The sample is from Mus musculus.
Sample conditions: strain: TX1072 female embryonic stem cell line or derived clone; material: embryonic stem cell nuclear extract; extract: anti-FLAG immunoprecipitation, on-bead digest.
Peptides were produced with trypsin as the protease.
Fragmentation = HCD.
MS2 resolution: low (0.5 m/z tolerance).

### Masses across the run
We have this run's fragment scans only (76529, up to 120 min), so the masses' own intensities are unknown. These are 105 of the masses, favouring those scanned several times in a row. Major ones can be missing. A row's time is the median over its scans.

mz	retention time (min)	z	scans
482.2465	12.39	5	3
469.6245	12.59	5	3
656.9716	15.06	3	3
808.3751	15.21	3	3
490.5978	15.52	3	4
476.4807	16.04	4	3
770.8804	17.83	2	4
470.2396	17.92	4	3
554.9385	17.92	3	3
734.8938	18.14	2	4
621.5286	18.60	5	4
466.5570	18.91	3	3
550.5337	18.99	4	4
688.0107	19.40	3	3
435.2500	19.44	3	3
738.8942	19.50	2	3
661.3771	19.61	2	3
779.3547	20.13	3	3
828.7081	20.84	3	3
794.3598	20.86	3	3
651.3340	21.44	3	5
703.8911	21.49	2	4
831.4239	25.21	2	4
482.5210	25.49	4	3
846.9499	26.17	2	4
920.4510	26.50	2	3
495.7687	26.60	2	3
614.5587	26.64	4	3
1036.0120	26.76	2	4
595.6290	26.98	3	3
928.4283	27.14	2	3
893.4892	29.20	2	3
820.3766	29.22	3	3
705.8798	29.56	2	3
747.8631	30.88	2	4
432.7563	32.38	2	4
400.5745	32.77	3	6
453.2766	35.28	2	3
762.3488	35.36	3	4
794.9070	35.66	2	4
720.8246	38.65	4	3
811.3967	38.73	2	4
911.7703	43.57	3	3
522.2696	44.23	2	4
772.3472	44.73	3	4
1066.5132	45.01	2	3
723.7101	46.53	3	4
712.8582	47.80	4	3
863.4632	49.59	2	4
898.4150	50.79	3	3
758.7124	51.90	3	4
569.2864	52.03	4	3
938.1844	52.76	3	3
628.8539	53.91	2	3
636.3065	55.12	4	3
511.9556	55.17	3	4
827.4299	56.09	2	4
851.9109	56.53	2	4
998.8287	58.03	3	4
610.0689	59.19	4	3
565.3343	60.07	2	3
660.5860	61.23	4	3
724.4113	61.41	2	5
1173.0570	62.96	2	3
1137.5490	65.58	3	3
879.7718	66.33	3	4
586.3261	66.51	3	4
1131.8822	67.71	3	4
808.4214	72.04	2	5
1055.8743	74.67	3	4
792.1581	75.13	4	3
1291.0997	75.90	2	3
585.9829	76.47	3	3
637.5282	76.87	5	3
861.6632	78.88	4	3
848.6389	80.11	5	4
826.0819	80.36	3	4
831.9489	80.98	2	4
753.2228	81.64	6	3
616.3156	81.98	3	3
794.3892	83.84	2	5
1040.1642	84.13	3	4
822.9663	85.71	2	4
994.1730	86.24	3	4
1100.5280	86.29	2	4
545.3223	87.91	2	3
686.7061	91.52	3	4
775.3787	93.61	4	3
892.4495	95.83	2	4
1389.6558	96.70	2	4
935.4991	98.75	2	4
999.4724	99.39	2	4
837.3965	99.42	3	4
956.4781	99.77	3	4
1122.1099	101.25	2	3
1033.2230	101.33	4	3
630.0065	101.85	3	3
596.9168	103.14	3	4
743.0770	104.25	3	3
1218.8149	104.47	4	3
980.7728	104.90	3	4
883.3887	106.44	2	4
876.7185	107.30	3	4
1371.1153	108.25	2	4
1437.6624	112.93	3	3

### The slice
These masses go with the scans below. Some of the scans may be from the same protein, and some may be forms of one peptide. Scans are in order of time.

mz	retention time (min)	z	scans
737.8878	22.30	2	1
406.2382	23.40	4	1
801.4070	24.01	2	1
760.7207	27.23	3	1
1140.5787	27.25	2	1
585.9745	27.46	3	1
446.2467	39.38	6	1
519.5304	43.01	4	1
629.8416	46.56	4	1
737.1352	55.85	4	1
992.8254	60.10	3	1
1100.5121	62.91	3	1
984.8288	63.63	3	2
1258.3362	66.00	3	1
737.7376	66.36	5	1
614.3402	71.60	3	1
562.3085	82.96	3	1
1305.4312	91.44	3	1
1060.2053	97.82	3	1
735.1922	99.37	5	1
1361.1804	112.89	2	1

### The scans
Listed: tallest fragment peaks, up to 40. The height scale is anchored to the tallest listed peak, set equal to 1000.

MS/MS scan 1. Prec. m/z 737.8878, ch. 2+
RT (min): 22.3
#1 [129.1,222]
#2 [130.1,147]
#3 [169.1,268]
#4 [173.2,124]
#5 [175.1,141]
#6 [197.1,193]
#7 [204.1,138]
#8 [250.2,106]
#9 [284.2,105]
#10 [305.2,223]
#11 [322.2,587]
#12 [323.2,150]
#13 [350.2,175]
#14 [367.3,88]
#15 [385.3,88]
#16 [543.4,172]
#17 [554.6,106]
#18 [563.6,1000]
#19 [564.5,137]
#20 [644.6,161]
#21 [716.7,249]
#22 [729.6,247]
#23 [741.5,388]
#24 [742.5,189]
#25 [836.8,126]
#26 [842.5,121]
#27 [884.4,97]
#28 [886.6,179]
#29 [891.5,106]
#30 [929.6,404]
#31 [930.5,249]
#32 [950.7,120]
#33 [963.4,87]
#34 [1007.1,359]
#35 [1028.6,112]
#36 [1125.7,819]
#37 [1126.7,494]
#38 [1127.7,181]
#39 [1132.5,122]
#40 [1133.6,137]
What each peak is: 204.1 y2 +GK, 543.4 y5 +PNK, 644.6 y6 +T, 741.5 y7 +P, 842.5 y8 +T, 929.6 y9 +S, 1028.6 y10 +V, 1125.7 y11 +P, 563.6 y11^2, 350.2 b2 +WY, 129.1 y1-H2O, 322.2 a2, 742.5 y7 isotope, 930.5 y9 isotope, 1126.7 y11 isotope
Possible peptides:
1) WYPVSTPTPNKGK	0.99

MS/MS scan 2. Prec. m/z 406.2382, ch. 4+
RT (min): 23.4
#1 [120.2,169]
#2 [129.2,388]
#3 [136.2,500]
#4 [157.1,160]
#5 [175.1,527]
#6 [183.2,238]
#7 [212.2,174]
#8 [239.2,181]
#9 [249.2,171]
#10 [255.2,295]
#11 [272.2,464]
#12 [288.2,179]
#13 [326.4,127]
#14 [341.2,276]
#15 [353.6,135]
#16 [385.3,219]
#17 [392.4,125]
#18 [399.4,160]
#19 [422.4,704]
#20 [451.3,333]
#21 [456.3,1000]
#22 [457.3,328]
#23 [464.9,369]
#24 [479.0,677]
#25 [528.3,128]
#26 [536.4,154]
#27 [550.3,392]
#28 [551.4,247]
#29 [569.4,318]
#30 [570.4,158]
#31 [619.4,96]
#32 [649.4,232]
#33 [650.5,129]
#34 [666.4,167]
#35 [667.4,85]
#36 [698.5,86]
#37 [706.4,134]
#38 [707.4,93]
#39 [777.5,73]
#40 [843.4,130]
What each peak is: 175.1 y1 +R, 272.2 y2 +P, 385.3 y3 +L, 456.3 y4 +A, 569.4 y5 +L, 666.4 y6 +P, 239.2 b2 +HT, 120.2 b2^2, 550.3 b5 +VPD, 706.4 b6 +R, 843.4 b7 +H, 422.4 b7^2, 479.0 b8^2 +I, 619.4 b11^2 +PLA, 451.3 b12^3 +L, 157.1 y1-H2O, 255.2 y2-NH3, 649.4 y6-NH3, 457.3 y4 isotope, 570.4 y5 isotope, 650.5 y6-NH3 isotope, 667.4 y6 isotope
Possible peptides:
1) HTVPDRHIPLALPR	0.99

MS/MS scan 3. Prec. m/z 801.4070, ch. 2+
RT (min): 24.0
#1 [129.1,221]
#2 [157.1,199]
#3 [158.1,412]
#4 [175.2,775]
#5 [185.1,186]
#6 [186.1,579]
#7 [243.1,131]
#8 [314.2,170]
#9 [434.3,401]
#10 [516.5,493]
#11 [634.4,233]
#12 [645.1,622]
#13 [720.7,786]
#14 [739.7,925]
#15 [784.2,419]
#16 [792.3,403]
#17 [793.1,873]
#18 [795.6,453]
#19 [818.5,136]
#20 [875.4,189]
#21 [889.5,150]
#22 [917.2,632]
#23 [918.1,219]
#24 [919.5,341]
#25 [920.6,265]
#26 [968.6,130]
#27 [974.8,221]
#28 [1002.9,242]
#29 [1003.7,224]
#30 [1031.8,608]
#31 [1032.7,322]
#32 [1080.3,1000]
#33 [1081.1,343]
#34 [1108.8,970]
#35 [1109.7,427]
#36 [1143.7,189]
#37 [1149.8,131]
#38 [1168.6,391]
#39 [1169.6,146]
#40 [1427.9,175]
What each peak is: 175.2 y1 +R, 434.3 y4 +CGV, 634.4 y6 +AE, 875.4 y8 +LQ, 516.5 y9^2 +R, 645.1 y11^2 +QE, 185.1 b2 +AL, 314.2 b3 +E, 968.6 b8, 1168.6 b10 +AE, 1427.9 b13 +CGV, 158.1 y1-NH3, 1143.7 y10-NH3, 157.1 y1-H2O or a2, 792.3 prec-H2O^2, 1169.6 b10 isotope
Possible peptides:
1) ALEQERLQAECGVR	0.99

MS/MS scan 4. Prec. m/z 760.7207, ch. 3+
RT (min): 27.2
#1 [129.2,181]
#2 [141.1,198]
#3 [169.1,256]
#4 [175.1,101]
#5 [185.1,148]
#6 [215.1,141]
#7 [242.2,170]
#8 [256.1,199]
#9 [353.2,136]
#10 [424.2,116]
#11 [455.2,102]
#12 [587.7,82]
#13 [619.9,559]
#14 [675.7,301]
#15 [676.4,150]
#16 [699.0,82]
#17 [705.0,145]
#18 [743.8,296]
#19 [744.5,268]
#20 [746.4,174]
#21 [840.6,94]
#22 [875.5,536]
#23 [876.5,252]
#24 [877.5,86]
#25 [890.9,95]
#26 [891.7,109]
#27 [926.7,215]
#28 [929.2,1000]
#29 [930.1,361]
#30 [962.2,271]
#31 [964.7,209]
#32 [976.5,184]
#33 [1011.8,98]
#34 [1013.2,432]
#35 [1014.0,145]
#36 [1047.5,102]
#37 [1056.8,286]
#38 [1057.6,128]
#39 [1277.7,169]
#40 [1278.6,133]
What each peak is: 175.1 y1 +R, 875.5 y8, 743.8 y14^2, 587.7 y17^3 +SSV, 929.2 y18^2 +P, 619.9 y18^3, 964.7 y19^2 +A, 1013.2 y20^2 +P, 675.7 y20^3, 1056.8 y21^2 +S, 705.0 y21^3, 169.1 b2 +AP, 256.1 b3 +S, 353.2 b4 +P, 424.2 b5 +A, 891.7 b10, 1277.7 b14, 141.1 a2, 876.5 y8 isotope, 1278.6 b14 isotope
Possible peptides:
1) APSPAPSSVPLGSEKPSSVSQDR	0.90

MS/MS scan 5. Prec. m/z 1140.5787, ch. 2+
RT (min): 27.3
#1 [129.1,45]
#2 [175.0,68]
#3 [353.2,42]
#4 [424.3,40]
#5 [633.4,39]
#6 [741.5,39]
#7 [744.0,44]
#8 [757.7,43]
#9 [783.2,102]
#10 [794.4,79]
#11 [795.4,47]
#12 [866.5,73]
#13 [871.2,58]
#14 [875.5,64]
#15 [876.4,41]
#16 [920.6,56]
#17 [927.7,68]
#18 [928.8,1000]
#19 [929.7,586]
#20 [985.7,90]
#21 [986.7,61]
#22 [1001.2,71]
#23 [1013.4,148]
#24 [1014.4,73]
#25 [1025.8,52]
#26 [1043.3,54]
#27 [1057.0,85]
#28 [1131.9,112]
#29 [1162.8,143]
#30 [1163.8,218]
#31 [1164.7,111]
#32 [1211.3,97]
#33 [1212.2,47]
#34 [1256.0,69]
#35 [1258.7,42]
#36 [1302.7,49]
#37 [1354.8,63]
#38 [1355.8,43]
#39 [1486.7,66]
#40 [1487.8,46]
The same neutral mass as scan 4, at another charge and at about the same time. Recurring here: scan 4's b4, b5, y1, y8, y14^2, y18^2, y20^2 and y21^2.
What each peak is: 175.0 y1 +R, 875.5 y8, 1486.7 y14, 744.0 y14^2, 928.8 y18^2, 1013.4 y20^2 +PA, 1057.0 y21^2 +S, 353.2 b4, 424.3 b5 +A, 794.4 b9, 1258.7 y12-H2O, 1131.9 prec-H2O^2, 795.4 b9 isotope, 876.4 y8 isotope, 1487.8 y14 isotope
Possible peptides:
1) APSPAPSSVPLGSEKPSSVSQDR	0.90

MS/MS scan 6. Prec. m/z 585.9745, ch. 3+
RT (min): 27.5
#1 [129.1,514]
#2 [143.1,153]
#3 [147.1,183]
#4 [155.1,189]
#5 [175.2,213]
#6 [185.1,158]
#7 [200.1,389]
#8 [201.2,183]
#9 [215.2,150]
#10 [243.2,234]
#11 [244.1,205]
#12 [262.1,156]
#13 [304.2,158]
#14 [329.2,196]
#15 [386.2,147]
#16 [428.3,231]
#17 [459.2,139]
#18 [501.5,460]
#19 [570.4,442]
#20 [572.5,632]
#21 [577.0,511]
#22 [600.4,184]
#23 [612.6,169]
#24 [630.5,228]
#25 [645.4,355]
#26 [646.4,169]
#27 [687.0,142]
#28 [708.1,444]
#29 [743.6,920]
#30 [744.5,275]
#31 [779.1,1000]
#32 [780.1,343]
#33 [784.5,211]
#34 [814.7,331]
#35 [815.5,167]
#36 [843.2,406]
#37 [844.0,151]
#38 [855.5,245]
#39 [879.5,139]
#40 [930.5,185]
What each peak is: 175.2 y1 +R, 262.1 y2 +S, 645.4 y6, 708.1 y12^2, 743.6 y13^2 +A, 779.1 y14^2 +A, 814.7 y15^2 +A, 843.2 y16^2 +G, 129.1 b2 +AG, 200.1 b3 +A, 646.4 y6 isotope
Possible peptides:
1) AGAAANRLEEQAAQLSR	0.99

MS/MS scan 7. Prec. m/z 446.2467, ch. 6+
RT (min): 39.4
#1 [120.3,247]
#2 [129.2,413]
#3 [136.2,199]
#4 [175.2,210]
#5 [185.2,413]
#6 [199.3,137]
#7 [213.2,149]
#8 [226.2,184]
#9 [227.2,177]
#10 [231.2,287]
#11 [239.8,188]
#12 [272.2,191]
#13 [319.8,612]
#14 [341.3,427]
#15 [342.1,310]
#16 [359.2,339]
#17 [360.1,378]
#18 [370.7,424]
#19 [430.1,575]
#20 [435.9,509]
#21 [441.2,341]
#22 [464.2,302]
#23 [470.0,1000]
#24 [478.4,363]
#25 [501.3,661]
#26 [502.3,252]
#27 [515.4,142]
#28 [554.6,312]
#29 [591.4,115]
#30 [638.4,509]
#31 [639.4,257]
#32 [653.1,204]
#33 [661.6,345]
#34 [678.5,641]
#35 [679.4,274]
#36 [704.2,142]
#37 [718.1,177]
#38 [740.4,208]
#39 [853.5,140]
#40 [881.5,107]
What each peak is: 175.2 y1 +R, 272.2 y2 +P, 359.2 y3 +S, 430.1 y4 +A, 501.3 y5 +A, 638.4 y6 +H, 319.8 y6^2, 881.5 y8 +DK, 341.3 b3 +RIA, 478.4 b4 +H, 239.8 b4^2, 740.4 b6 +FD, 370.7 b6^2, 853.5 b7 +L, 661.6 b11^2, 718.1 b12^2 +I, 129.2 a1, 120.3 immonium F, 502.3 y5 isotope, 639.4 y6 isotope
Possible peptides:
1) RIAHFDLKPENIMLLDKHAASPR	0.99

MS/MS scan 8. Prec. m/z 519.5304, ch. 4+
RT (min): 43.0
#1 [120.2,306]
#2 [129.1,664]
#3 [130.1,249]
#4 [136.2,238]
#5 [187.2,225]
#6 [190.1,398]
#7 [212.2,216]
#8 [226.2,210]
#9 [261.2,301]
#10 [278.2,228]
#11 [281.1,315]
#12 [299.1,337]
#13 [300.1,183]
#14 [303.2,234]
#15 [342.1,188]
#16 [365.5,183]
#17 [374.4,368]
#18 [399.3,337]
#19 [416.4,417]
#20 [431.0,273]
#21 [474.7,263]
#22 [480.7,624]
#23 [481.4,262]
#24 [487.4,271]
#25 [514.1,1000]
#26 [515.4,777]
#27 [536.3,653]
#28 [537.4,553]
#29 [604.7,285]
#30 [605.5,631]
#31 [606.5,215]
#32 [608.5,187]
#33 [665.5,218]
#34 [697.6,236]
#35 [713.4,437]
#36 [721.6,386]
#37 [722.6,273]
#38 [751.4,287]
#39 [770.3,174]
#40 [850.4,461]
What each peak is: 261.2 y2 +NK, 751.4 y6, 608.5 y10^2, 399.3 b3 +EIR, 536.3 b4 +H, 374.4 b6^2 +PN, 431.0 b7^2 +I, 487.4 b8^2 +I, 480.7 b12^3, 129.1 y1-H2O, 514.1 y13^3 or b13^3, 770.3 y13^2 or b13^2, 515.4 prec-H2O^4, 120.2 immonium F
Possible peptides:
1) EIRHPNIITLHDVFENK	0.99

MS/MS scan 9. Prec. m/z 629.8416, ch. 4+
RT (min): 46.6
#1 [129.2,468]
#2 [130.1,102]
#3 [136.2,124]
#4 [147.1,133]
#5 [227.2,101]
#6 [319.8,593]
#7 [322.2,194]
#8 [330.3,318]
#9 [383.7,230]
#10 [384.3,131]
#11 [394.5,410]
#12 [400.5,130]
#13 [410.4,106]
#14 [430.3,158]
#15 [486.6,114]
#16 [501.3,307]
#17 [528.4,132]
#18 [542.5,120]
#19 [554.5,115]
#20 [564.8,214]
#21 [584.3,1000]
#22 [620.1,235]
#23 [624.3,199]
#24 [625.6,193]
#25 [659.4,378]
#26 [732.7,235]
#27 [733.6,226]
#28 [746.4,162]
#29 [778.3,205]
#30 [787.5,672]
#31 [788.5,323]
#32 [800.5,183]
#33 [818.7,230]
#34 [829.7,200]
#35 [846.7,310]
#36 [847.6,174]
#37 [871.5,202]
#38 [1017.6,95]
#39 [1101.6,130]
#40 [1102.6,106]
Relative to scan 7, the neutral mass is about 156.10 Da lighter. The peaks in common include that scan's y4, y5 and y6^2. Shifted by that mass: that scan's b4 to 322.2 (b3 here), b6 to 584.3 (b5 here).
What each peak is: 430.3 y4, 501.3 y5 +A, 319.8 y6^2 +H, 383.7 y7^2 +K, 554.5 y10^2 +LLD, 620.1 y11^2 +M, 846.7 y15^2, 564.8 y15^3, 732.7 y19^3, 778.3 y20^3 +H, 322.2 b3 +IAH, 584.3 b5 +FD, 818.7 b14^2, 625.6 prec-H2O^4
Possible peptides:
1) IAHFDLKPENIMLLDKHAASPR	0.99

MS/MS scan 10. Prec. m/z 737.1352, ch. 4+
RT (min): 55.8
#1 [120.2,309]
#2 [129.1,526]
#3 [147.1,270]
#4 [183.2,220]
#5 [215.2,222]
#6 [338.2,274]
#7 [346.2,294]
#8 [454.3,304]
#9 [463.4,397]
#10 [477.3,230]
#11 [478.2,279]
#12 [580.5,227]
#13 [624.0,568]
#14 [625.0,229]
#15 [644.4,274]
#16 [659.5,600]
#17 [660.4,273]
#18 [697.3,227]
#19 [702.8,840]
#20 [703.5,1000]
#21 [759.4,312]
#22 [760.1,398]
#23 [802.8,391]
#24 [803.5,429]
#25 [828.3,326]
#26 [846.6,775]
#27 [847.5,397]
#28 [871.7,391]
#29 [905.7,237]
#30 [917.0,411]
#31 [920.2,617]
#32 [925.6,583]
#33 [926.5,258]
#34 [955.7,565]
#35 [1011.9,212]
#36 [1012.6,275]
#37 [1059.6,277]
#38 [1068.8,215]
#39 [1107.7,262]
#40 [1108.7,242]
What each peak is: 147.1 y1 +K, 346.2 y3 +AQ, 580.5 y12^2, 624.0 y13^2 +S, 659.5 y14^2 +A, 702.8 y15^2 +S, 759.4 y16^2 +L, 802.8 y17^2 +S, 846.6 y18^2 +S, 920.2 y19^2 +F, 1068.8 y22^2 +PSL, 1107.7 b11, 129.1 y1-H2O, 1059.6 y22-H2O^2, 454.3 b5 or b9^2, 120.2 immonium F
Possible peptides:
1) GSPLVLKDPSLFSSLSASSTSSHGSAVAQK	0.90

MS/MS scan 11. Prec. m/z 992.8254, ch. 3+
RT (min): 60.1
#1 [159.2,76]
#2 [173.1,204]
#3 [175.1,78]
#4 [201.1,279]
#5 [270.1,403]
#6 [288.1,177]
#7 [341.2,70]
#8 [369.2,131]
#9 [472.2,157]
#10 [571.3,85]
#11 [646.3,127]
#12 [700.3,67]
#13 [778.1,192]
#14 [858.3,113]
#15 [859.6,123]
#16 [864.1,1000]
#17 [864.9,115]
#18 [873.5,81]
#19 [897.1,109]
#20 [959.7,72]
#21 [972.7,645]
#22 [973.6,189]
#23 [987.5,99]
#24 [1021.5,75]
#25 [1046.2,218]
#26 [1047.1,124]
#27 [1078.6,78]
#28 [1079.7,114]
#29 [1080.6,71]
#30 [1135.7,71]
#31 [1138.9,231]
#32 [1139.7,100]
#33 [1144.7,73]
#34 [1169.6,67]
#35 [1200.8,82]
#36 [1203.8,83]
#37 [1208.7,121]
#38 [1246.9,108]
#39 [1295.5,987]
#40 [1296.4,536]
What each peak is: 175.1 y1 +R, 472.2 y4 +PAE, 1200.8 y11, 778.1 y14^2 +PQE, 859.6 y15^2 +Y, 972.7 y17^2 +PE, 1046.2 y18^2 +F, 1246.9 y22^2, 1295.5 y23^2 +P, 864.1 y23^3, 897.1 y24^3 +V, 201.1 b2 +TV, 288.1 b3 +S, 270.1 b3-H2O, 369.2 b4-H2O, 173.1 a2, 571.3 y5 or b6, 1138.9 y20^2 or b21^2
Possible peptides:
1) TVSVPSEGQFPEYPQEGTTKLEVPAER with an M+1 precursor	0.85

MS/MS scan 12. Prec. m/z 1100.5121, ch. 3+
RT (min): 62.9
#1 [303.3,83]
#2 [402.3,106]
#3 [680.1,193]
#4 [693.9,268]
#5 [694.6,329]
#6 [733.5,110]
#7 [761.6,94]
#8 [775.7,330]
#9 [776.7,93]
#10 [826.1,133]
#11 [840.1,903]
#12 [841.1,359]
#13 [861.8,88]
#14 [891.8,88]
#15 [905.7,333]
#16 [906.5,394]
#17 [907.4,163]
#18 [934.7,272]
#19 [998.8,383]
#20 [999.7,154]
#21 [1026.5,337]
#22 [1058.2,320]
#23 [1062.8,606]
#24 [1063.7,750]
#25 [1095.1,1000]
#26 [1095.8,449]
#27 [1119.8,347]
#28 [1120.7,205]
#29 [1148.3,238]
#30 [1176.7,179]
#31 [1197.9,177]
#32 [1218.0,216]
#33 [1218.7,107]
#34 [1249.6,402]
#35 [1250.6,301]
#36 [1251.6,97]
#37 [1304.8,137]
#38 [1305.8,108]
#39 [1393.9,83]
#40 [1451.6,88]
What each peak is: 303.3 y2 +RK, 402.3 y3 +V, 733.5 y6 +FAI, 861.8 y7 +Q, 1062.8 y10 +GSG, 1304.8 y12 +EL, 1026.5 y18^2, 1197.9 y21^2 +VED, 906.5 b7, 1249.6 b10 +VED, 693.9 b11^2 +H, 775.7 b12^2 +Y, 840.1 b13^2 +E, 998.8 b16^2 +MGE, 1119.8 b18^2 +EL, 905.7 b14^2 or b23^3, 1148.3 y20^2 or b19^2, 907.4 b7 isotope, 1250.6 b10 isotope, 1305.8 y12 isotope
Possible peptides:
1) [+42.0106]-STFRQEDVEDHYEMGEELGSGQFAIVRK	0.90

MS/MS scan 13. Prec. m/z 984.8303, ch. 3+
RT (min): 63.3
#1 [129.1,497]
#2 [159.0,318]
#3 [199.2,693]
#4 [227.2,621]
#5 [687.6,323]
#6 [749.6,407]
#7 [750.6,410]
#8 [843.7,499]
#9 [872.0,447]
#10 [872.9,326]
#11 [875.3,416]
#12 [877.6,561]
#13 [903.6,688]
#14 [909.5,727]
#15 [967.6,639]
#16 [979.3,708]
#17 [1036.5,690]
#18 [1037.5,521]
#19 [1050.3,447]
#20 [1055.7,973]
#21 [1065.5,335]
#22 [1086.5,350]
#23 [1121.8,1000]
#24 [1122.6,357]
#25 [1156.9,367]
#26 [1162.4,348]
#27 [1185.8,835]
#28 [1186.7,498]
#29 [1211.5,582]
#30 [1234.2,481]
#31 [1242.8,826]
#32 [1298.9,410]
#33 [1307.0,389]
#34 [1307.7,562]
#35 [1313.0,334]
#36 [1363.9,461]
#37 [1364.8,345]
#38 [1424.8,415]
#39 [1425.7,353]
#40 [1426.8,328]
What each peak is: none made
Possible peptides: unassigned

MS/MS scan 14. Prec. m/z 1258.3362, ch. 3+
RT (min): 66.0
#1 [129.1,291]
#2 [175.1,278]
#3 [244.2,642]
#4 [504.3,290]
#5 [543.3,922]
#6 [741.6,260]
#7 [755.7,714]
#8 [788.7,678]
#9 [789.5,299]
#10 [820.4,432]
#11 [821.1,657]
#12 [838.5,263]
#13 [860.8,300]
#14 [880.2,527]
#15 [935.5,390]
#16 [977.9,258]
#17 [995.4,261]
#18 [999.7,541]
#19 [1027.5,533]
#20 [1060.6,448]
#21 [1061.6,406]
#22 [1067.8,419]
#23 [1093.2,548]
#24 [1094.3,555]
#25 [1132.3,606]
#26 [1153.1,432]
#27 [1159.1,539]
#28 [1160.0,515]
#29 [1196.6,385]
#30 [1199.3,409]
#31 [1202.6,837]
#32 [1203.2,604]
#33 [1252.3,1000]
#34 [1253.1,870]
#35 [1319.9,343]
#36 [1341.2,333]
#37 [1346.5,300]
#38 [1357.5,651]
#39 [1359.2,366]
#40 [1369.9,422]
What each peak is: 244.2 y2 +PK, 543.3 y5 +PAM, 1132.3 y20^2, 504.3 b4, 755.7 b14^2, 860.8 b16^2 +PL, 977.9 b18^2 +SF, 1346.5 b24^2, 175.1 b3-H2O^2, 129.1 a1 or y1-H2O, 1027.5 b9 or y18^2, 1196.6 b22^2 or y21^2, 1252.3 prec-H2O^3
Possible peptides:
1) RPLHPALNQPGSLQPLSFQNPVYHLNNPVPAMPK with an M+1 precursor	0.70
2) RPLHPALNQPGSLQPLSFQNPVYHLN[+0.9840]NPVPAMPK	0.05
3) RPLHPALNQPGSLQPLSFQNPVYHLNN[+0.9840]PVPAMPK	0.05

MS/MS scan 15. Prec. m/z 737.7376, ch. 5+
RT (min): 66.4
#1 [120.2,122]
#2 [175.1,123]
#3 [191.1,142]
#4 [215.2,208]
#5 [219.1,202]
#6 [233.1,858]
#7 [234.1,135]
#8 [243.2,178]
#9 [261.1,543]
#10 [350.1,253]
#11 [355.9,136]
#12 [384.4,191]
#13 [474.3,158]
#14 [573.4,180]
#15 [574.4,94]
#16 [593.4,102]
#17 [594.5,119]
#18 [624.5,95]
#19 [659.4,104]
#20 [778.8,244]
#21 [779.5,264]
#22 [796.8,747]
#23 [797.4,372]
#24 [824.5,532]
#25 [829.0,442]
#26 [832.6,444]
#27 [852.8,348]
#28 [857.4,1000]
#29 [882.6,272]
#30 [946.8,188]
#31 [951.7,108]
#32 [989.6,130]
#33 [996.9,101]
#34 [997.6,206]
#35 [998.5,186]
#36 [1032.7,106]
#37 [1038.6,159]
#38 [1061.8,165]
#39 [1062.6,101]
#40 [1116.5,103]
What each peak is: 175.1 y1 +R, 474.3 y4 +EVA, 573.4 y5 +V, 355.9 y6^2 +H, 384.4 y7^2 +G, 882.6 y8 +D, 1116.5 y10 +CM, 594.5 y11^2 +A, 1061.8 y29^3, 261.1 b2 +FL, 778.8 b14^2, 857.4 b23^3, 243.2 b2-H2O, 233.1 a2, 120.2 immonium F
Possible peptides:
1) FLLEAGADQEHKTDEMHTALMEACMDGHVEVAR	0.90

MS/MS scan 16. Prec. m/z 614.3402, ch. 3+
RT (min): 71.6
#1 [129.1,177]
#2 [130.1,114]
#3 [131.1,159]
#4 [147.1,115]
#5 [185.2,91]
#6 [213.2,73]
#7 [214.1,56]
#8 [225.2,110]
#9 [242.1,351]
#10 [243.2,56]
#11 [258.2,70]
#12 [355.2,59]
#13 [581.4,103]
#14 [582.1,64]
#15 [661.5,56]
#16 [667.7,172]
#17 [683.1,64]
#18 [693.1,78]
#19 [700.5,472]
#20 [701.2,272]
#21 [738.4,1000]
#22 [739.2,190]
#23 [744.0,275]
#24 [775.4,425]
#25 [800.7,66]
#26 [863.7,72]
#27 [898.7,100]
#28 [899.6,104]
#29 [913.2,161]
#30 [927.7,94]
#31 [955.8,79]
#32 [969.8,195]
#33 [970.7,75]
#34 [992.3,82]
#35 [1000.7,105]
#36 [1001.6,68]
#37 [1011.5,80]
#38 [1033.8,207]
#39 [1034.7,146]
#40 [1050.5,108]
What each peak is: 898.7 y7, 1011.5 y8 +I, 700.5 y11^2 +PYQ, 744.0 y12^2 +S, 800.7 y13^2 +L, 129.1 b2 +AG, 242.1 b3 +L, 355.2 b4 +L
Possible peptides:
1) AGLLSPYQILHECLKR	0.90

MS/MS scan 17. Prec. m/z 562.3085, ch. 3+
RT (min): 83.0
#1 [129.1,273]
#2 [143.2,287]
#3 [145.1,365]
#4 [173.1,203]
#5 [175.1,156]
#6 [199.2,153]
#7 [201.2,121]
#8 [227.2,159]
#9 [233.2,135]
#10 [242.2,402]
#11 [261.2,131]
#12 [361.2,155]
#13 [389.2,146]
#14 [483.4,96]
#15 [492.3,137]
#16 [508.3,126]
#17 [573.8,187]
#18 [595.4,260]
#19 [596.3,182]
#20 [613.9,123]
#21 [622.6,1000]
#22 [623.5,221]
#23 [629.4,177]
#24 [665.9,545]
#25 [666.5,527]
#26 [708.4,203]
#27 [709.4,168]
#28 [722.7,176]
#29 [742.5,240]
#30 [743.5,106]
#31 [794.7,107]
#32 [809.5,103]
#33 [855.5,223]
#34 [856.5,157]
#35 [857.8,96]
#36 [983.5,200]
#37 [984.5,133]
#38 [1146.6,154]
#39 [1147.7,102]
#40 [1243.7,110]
Relative to scan 16, the neutral mass is about 156.10 Da lighter. Shared peaks include scan 16's b2 and b3. Moved by the same mass, divided by the ion's charge: that scan's y7 to 742.5 (y6 here), y8 to 855.5 (y7 here), y11^2 to 622.6 (y10^2 here), y12^2 to 665.9 (y11^2 here), y13^2 to 722.7 (y12^2 here).
What each peak is: 492.3 y4, 629.4 y5 +H, 742.5 y6 +L, 855.5 y7 +I, 983.5 y8 +Q, 1146.6 y9 +Y, 573.8 y9^2, 1243.7 y10 +P, 622.6 y10^2, 665.9 y11^2 +S, 722.7 y12^2 +L, 129.1 b2 +AG, 242.2 b3 +L, 483.4 y8-H2O^2, 743.5 y6 isotope, 856.5 y7 isotope, 984.5 y8 isotope, 1147.7 y9 isotope
Possible peptides:
1) AGLLSPYQILHECLK	0.99

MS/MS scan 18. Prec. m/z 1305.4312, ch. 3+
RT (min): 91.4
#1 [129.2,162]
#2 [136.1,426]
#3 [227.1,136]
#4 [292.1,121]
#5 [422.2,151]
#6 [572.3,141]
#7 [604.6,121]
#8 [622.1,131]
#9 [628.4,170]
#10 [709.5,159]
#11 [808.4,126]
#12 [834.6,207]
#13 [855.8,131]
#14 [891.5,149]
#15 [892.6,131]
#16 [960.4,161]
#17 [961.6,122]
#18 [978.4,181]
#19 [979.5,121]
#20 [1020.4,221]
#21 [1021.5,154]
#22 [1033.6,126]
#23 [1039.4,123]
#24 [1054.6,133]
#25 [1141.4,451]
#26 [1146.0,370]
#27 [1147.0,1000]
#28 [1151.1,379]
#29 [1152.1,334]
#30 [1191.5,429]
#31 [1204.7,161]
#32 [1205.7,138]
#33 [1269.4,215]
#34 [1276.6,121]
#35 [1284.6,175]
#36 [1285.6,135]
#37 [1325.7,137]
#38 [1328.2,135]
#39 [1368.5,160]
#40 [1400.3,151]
What each peak is: none made
Possible peptides: not identified

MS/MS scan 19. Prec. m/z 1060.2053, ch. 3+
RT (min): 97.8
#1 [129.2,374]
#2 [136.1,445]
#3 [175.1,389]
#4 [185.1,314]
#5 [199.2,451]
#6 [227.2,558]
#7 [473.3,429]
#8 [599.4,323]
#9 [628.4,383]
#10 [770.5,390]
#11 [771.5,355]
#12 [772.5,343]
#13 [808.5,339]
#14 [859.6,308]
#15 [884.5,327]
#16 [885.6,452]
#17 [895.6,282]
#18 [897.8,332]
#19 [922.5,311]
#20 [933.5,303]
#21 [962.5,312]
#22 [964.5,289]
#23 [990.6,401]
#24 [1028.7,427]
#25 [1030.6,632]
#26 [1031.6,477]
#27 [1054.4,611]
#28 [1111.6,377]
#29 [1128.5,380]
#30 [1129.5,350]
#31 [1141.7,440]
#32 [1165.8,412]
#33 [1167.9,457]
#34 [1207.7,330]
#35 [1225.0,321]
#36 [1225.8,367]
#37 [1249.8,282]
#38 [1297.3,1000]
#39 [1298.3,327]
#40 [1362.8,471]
What each peak is: 175.1 y1 +R, 895.6 y8, 897.8 y16^2, 1111.6 y20^2, 1167.9 y21^2 +I, 1225.0 y22^2 +D, 1297.3 y24^2 +GS, 1362.8 y25^2 +M, 227.2 b2 +LL, 1249.8 b23^2, 199.2 a2
Possible peptides:
1) LLLDMGSDINAQIETNRNTALTLACFQGR	0.90

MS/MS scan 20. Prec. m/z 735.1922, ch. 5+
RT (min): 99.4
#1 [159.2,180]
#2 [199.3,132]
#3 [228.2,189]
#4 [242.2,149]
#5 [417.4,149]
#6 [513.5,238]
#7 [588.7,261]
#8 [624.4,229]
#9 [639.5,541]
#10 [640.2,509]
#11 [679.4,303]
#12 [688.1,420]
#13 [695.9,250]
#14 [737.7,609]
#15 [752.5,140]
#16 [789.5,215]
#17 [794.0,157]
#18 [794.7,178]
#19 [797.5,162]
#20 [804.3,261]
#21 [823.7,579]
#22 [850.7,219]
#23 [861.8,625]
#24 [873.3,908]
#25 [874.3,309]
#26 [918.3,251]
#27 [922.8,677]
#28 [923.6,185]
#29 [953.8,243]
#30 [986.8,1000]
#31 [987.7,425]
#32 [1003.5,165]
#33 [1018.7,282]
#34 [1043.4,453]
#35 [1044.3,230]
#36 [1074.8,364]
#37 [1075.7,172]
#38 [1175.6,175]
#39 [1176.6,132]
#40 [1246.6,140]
What each peak is: 417.4 y3 +NRK, 789.5 y7, 1003.5 y9 +DV, 1074.8 y10 +A, 1175.6 y11 +T, 588.7 y11^2, 1246.6 y12 +A, 688.1 y13^2 +Q, 737.7 y14^2 +V, 794.0 y15^2 +L, 850.7 y16^2 +L, 797.5 b7, 823.7 b16^2, 873.3 b17^2 +V, 922.8 b18^2 +V, 986.8 b19^2 +Q, 1043.4 b20^2 +L, 159.2 immonium W, 1075.7 y10 isotope, 1176.6 y11 isotope
Possible peptides:
1) KGNTPLWLAAN[+0.9840]GGHLDVVQLLVQATADVDAADNRK	0.55
2) KGNTPLWLAANGGHLDVVQLLVQATADVDAADNRK with an M+1 precursor	0.30

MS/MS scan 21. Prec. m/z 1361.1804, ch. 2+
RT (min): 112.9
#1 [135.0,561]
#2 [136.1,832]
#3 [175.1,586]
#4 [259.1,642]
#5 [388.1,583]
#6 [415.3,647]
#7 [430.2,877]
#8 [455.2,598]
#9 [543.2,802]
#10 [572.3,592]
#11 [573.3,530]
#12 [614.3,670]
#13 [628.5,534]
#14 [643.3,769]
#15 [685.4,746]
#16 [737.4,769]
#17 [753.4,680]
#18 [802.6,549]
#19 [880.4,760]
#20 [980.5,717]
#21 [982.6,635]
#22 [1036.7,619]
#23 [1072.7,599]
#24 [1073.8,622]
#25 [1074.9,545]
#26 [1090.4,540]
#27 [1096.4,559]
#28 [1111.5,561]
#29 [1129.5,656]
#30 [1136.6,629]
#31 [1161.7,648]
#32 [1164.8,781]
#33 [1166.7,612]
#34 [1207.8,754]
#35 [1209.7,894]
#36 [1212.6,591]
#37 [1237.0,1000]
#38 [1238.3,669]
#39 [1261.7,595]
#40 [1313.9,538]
What each peak is: none made
Possible peptides: not identified

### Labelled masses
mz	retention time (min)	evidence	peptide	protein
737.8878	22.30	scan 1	WYPVSTPTPNKGK	Rasal2
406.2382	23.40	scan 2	HTVPDRHIPLALPR	Rasal2
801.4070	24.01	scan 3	ALEQERLQAECGVR	Dapk3
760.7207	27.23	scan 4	APSPAPSSVPLGSEKPSSVSQDR	Ankrd17
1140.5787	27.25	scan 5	APSPAPSSVPLGSEKPSSVSQDR	Ankrd17
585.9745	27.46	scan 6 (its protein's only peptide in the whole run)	AGAAANRLEEQAAQLSR	Trim41 (rests on one peptide)
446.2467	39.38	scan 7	RIAHFDLKPENIMLLDKHAASPR	Dapk3
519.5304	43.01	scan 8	EIRHPNIITLHDVFENK	Dapk3
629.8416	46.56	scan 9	IAHFDLKPENIMLLDKHAASPR	Dapk3
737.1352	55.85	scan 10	GSPLVLKDPSLFSSLSASSTSSHGSAVAQK	Ankrd11
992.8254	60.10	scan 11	TVSVPSEGQFPEYPQEGTTKLEVPAER with an M+1 precursor	Rasal2
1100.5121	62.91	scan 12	[+42.0106]-STFRQEDVEDHYEMGEELGSGQFAIVRK	Dapk3
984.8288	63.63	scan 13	unknown	-
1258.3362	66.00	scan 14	RPLHPALNQPGSLQPLSFQNPVYHLNNPVPAMPK with an M+1 precursor (uncertain)	Rasal2
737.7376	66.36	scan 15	FLLEAGADQEHKTDEMHTALMEACMDGHVEVAR	Ankrd17
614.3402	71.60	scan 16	AGLLSPYQILHECLKR	Dgcr8
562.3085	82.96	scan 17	AGLLSPYQILHECLK	Dgcr8
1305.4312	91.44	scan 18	unknown	-
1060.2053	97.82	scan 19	LLLDMGSDINAQIETNRNTALTLACFQGR	Ankrd17
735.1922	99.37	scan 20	KGNTPLWLAAN[+0.9840]GGHLDVVQLLVQATADVDAADNRK (uncertain)	Ankrd17
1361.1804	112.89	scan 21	unknown	-

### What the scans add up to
- Scans 1, 2, 11 and 14: 4 peptides of RAS protein activator like 2 (Rasal2, E9PW37). These scans cover residues 131-157, 413-425, 911-944 and 995-1008 of its 1286 residues.
- Scans 3, 7, 8, 9 and 12: 5 peptides of Death-associated protein kinase 3 (Dapk3, O54784). These scans cover residues 2-29, 70-86, 134-156 and 435-448 of its 448 residues.
- Scans 4, 5, 15, 19 and 20: 4 peptides of Ankyrin repeat domain-containing protein 17 (Ankrd17, Q99NH0). These scans cover residues 415-447, 1232-1260, 1348-1382 and 2399-2421 of its 2603 residues.
- Scans 16 and 17: 2 peptides of Microprocessor complex subunit DGCR8 (Dgcr8, Q9EQM6). These scans cover residues 615-630 of its 773 residues.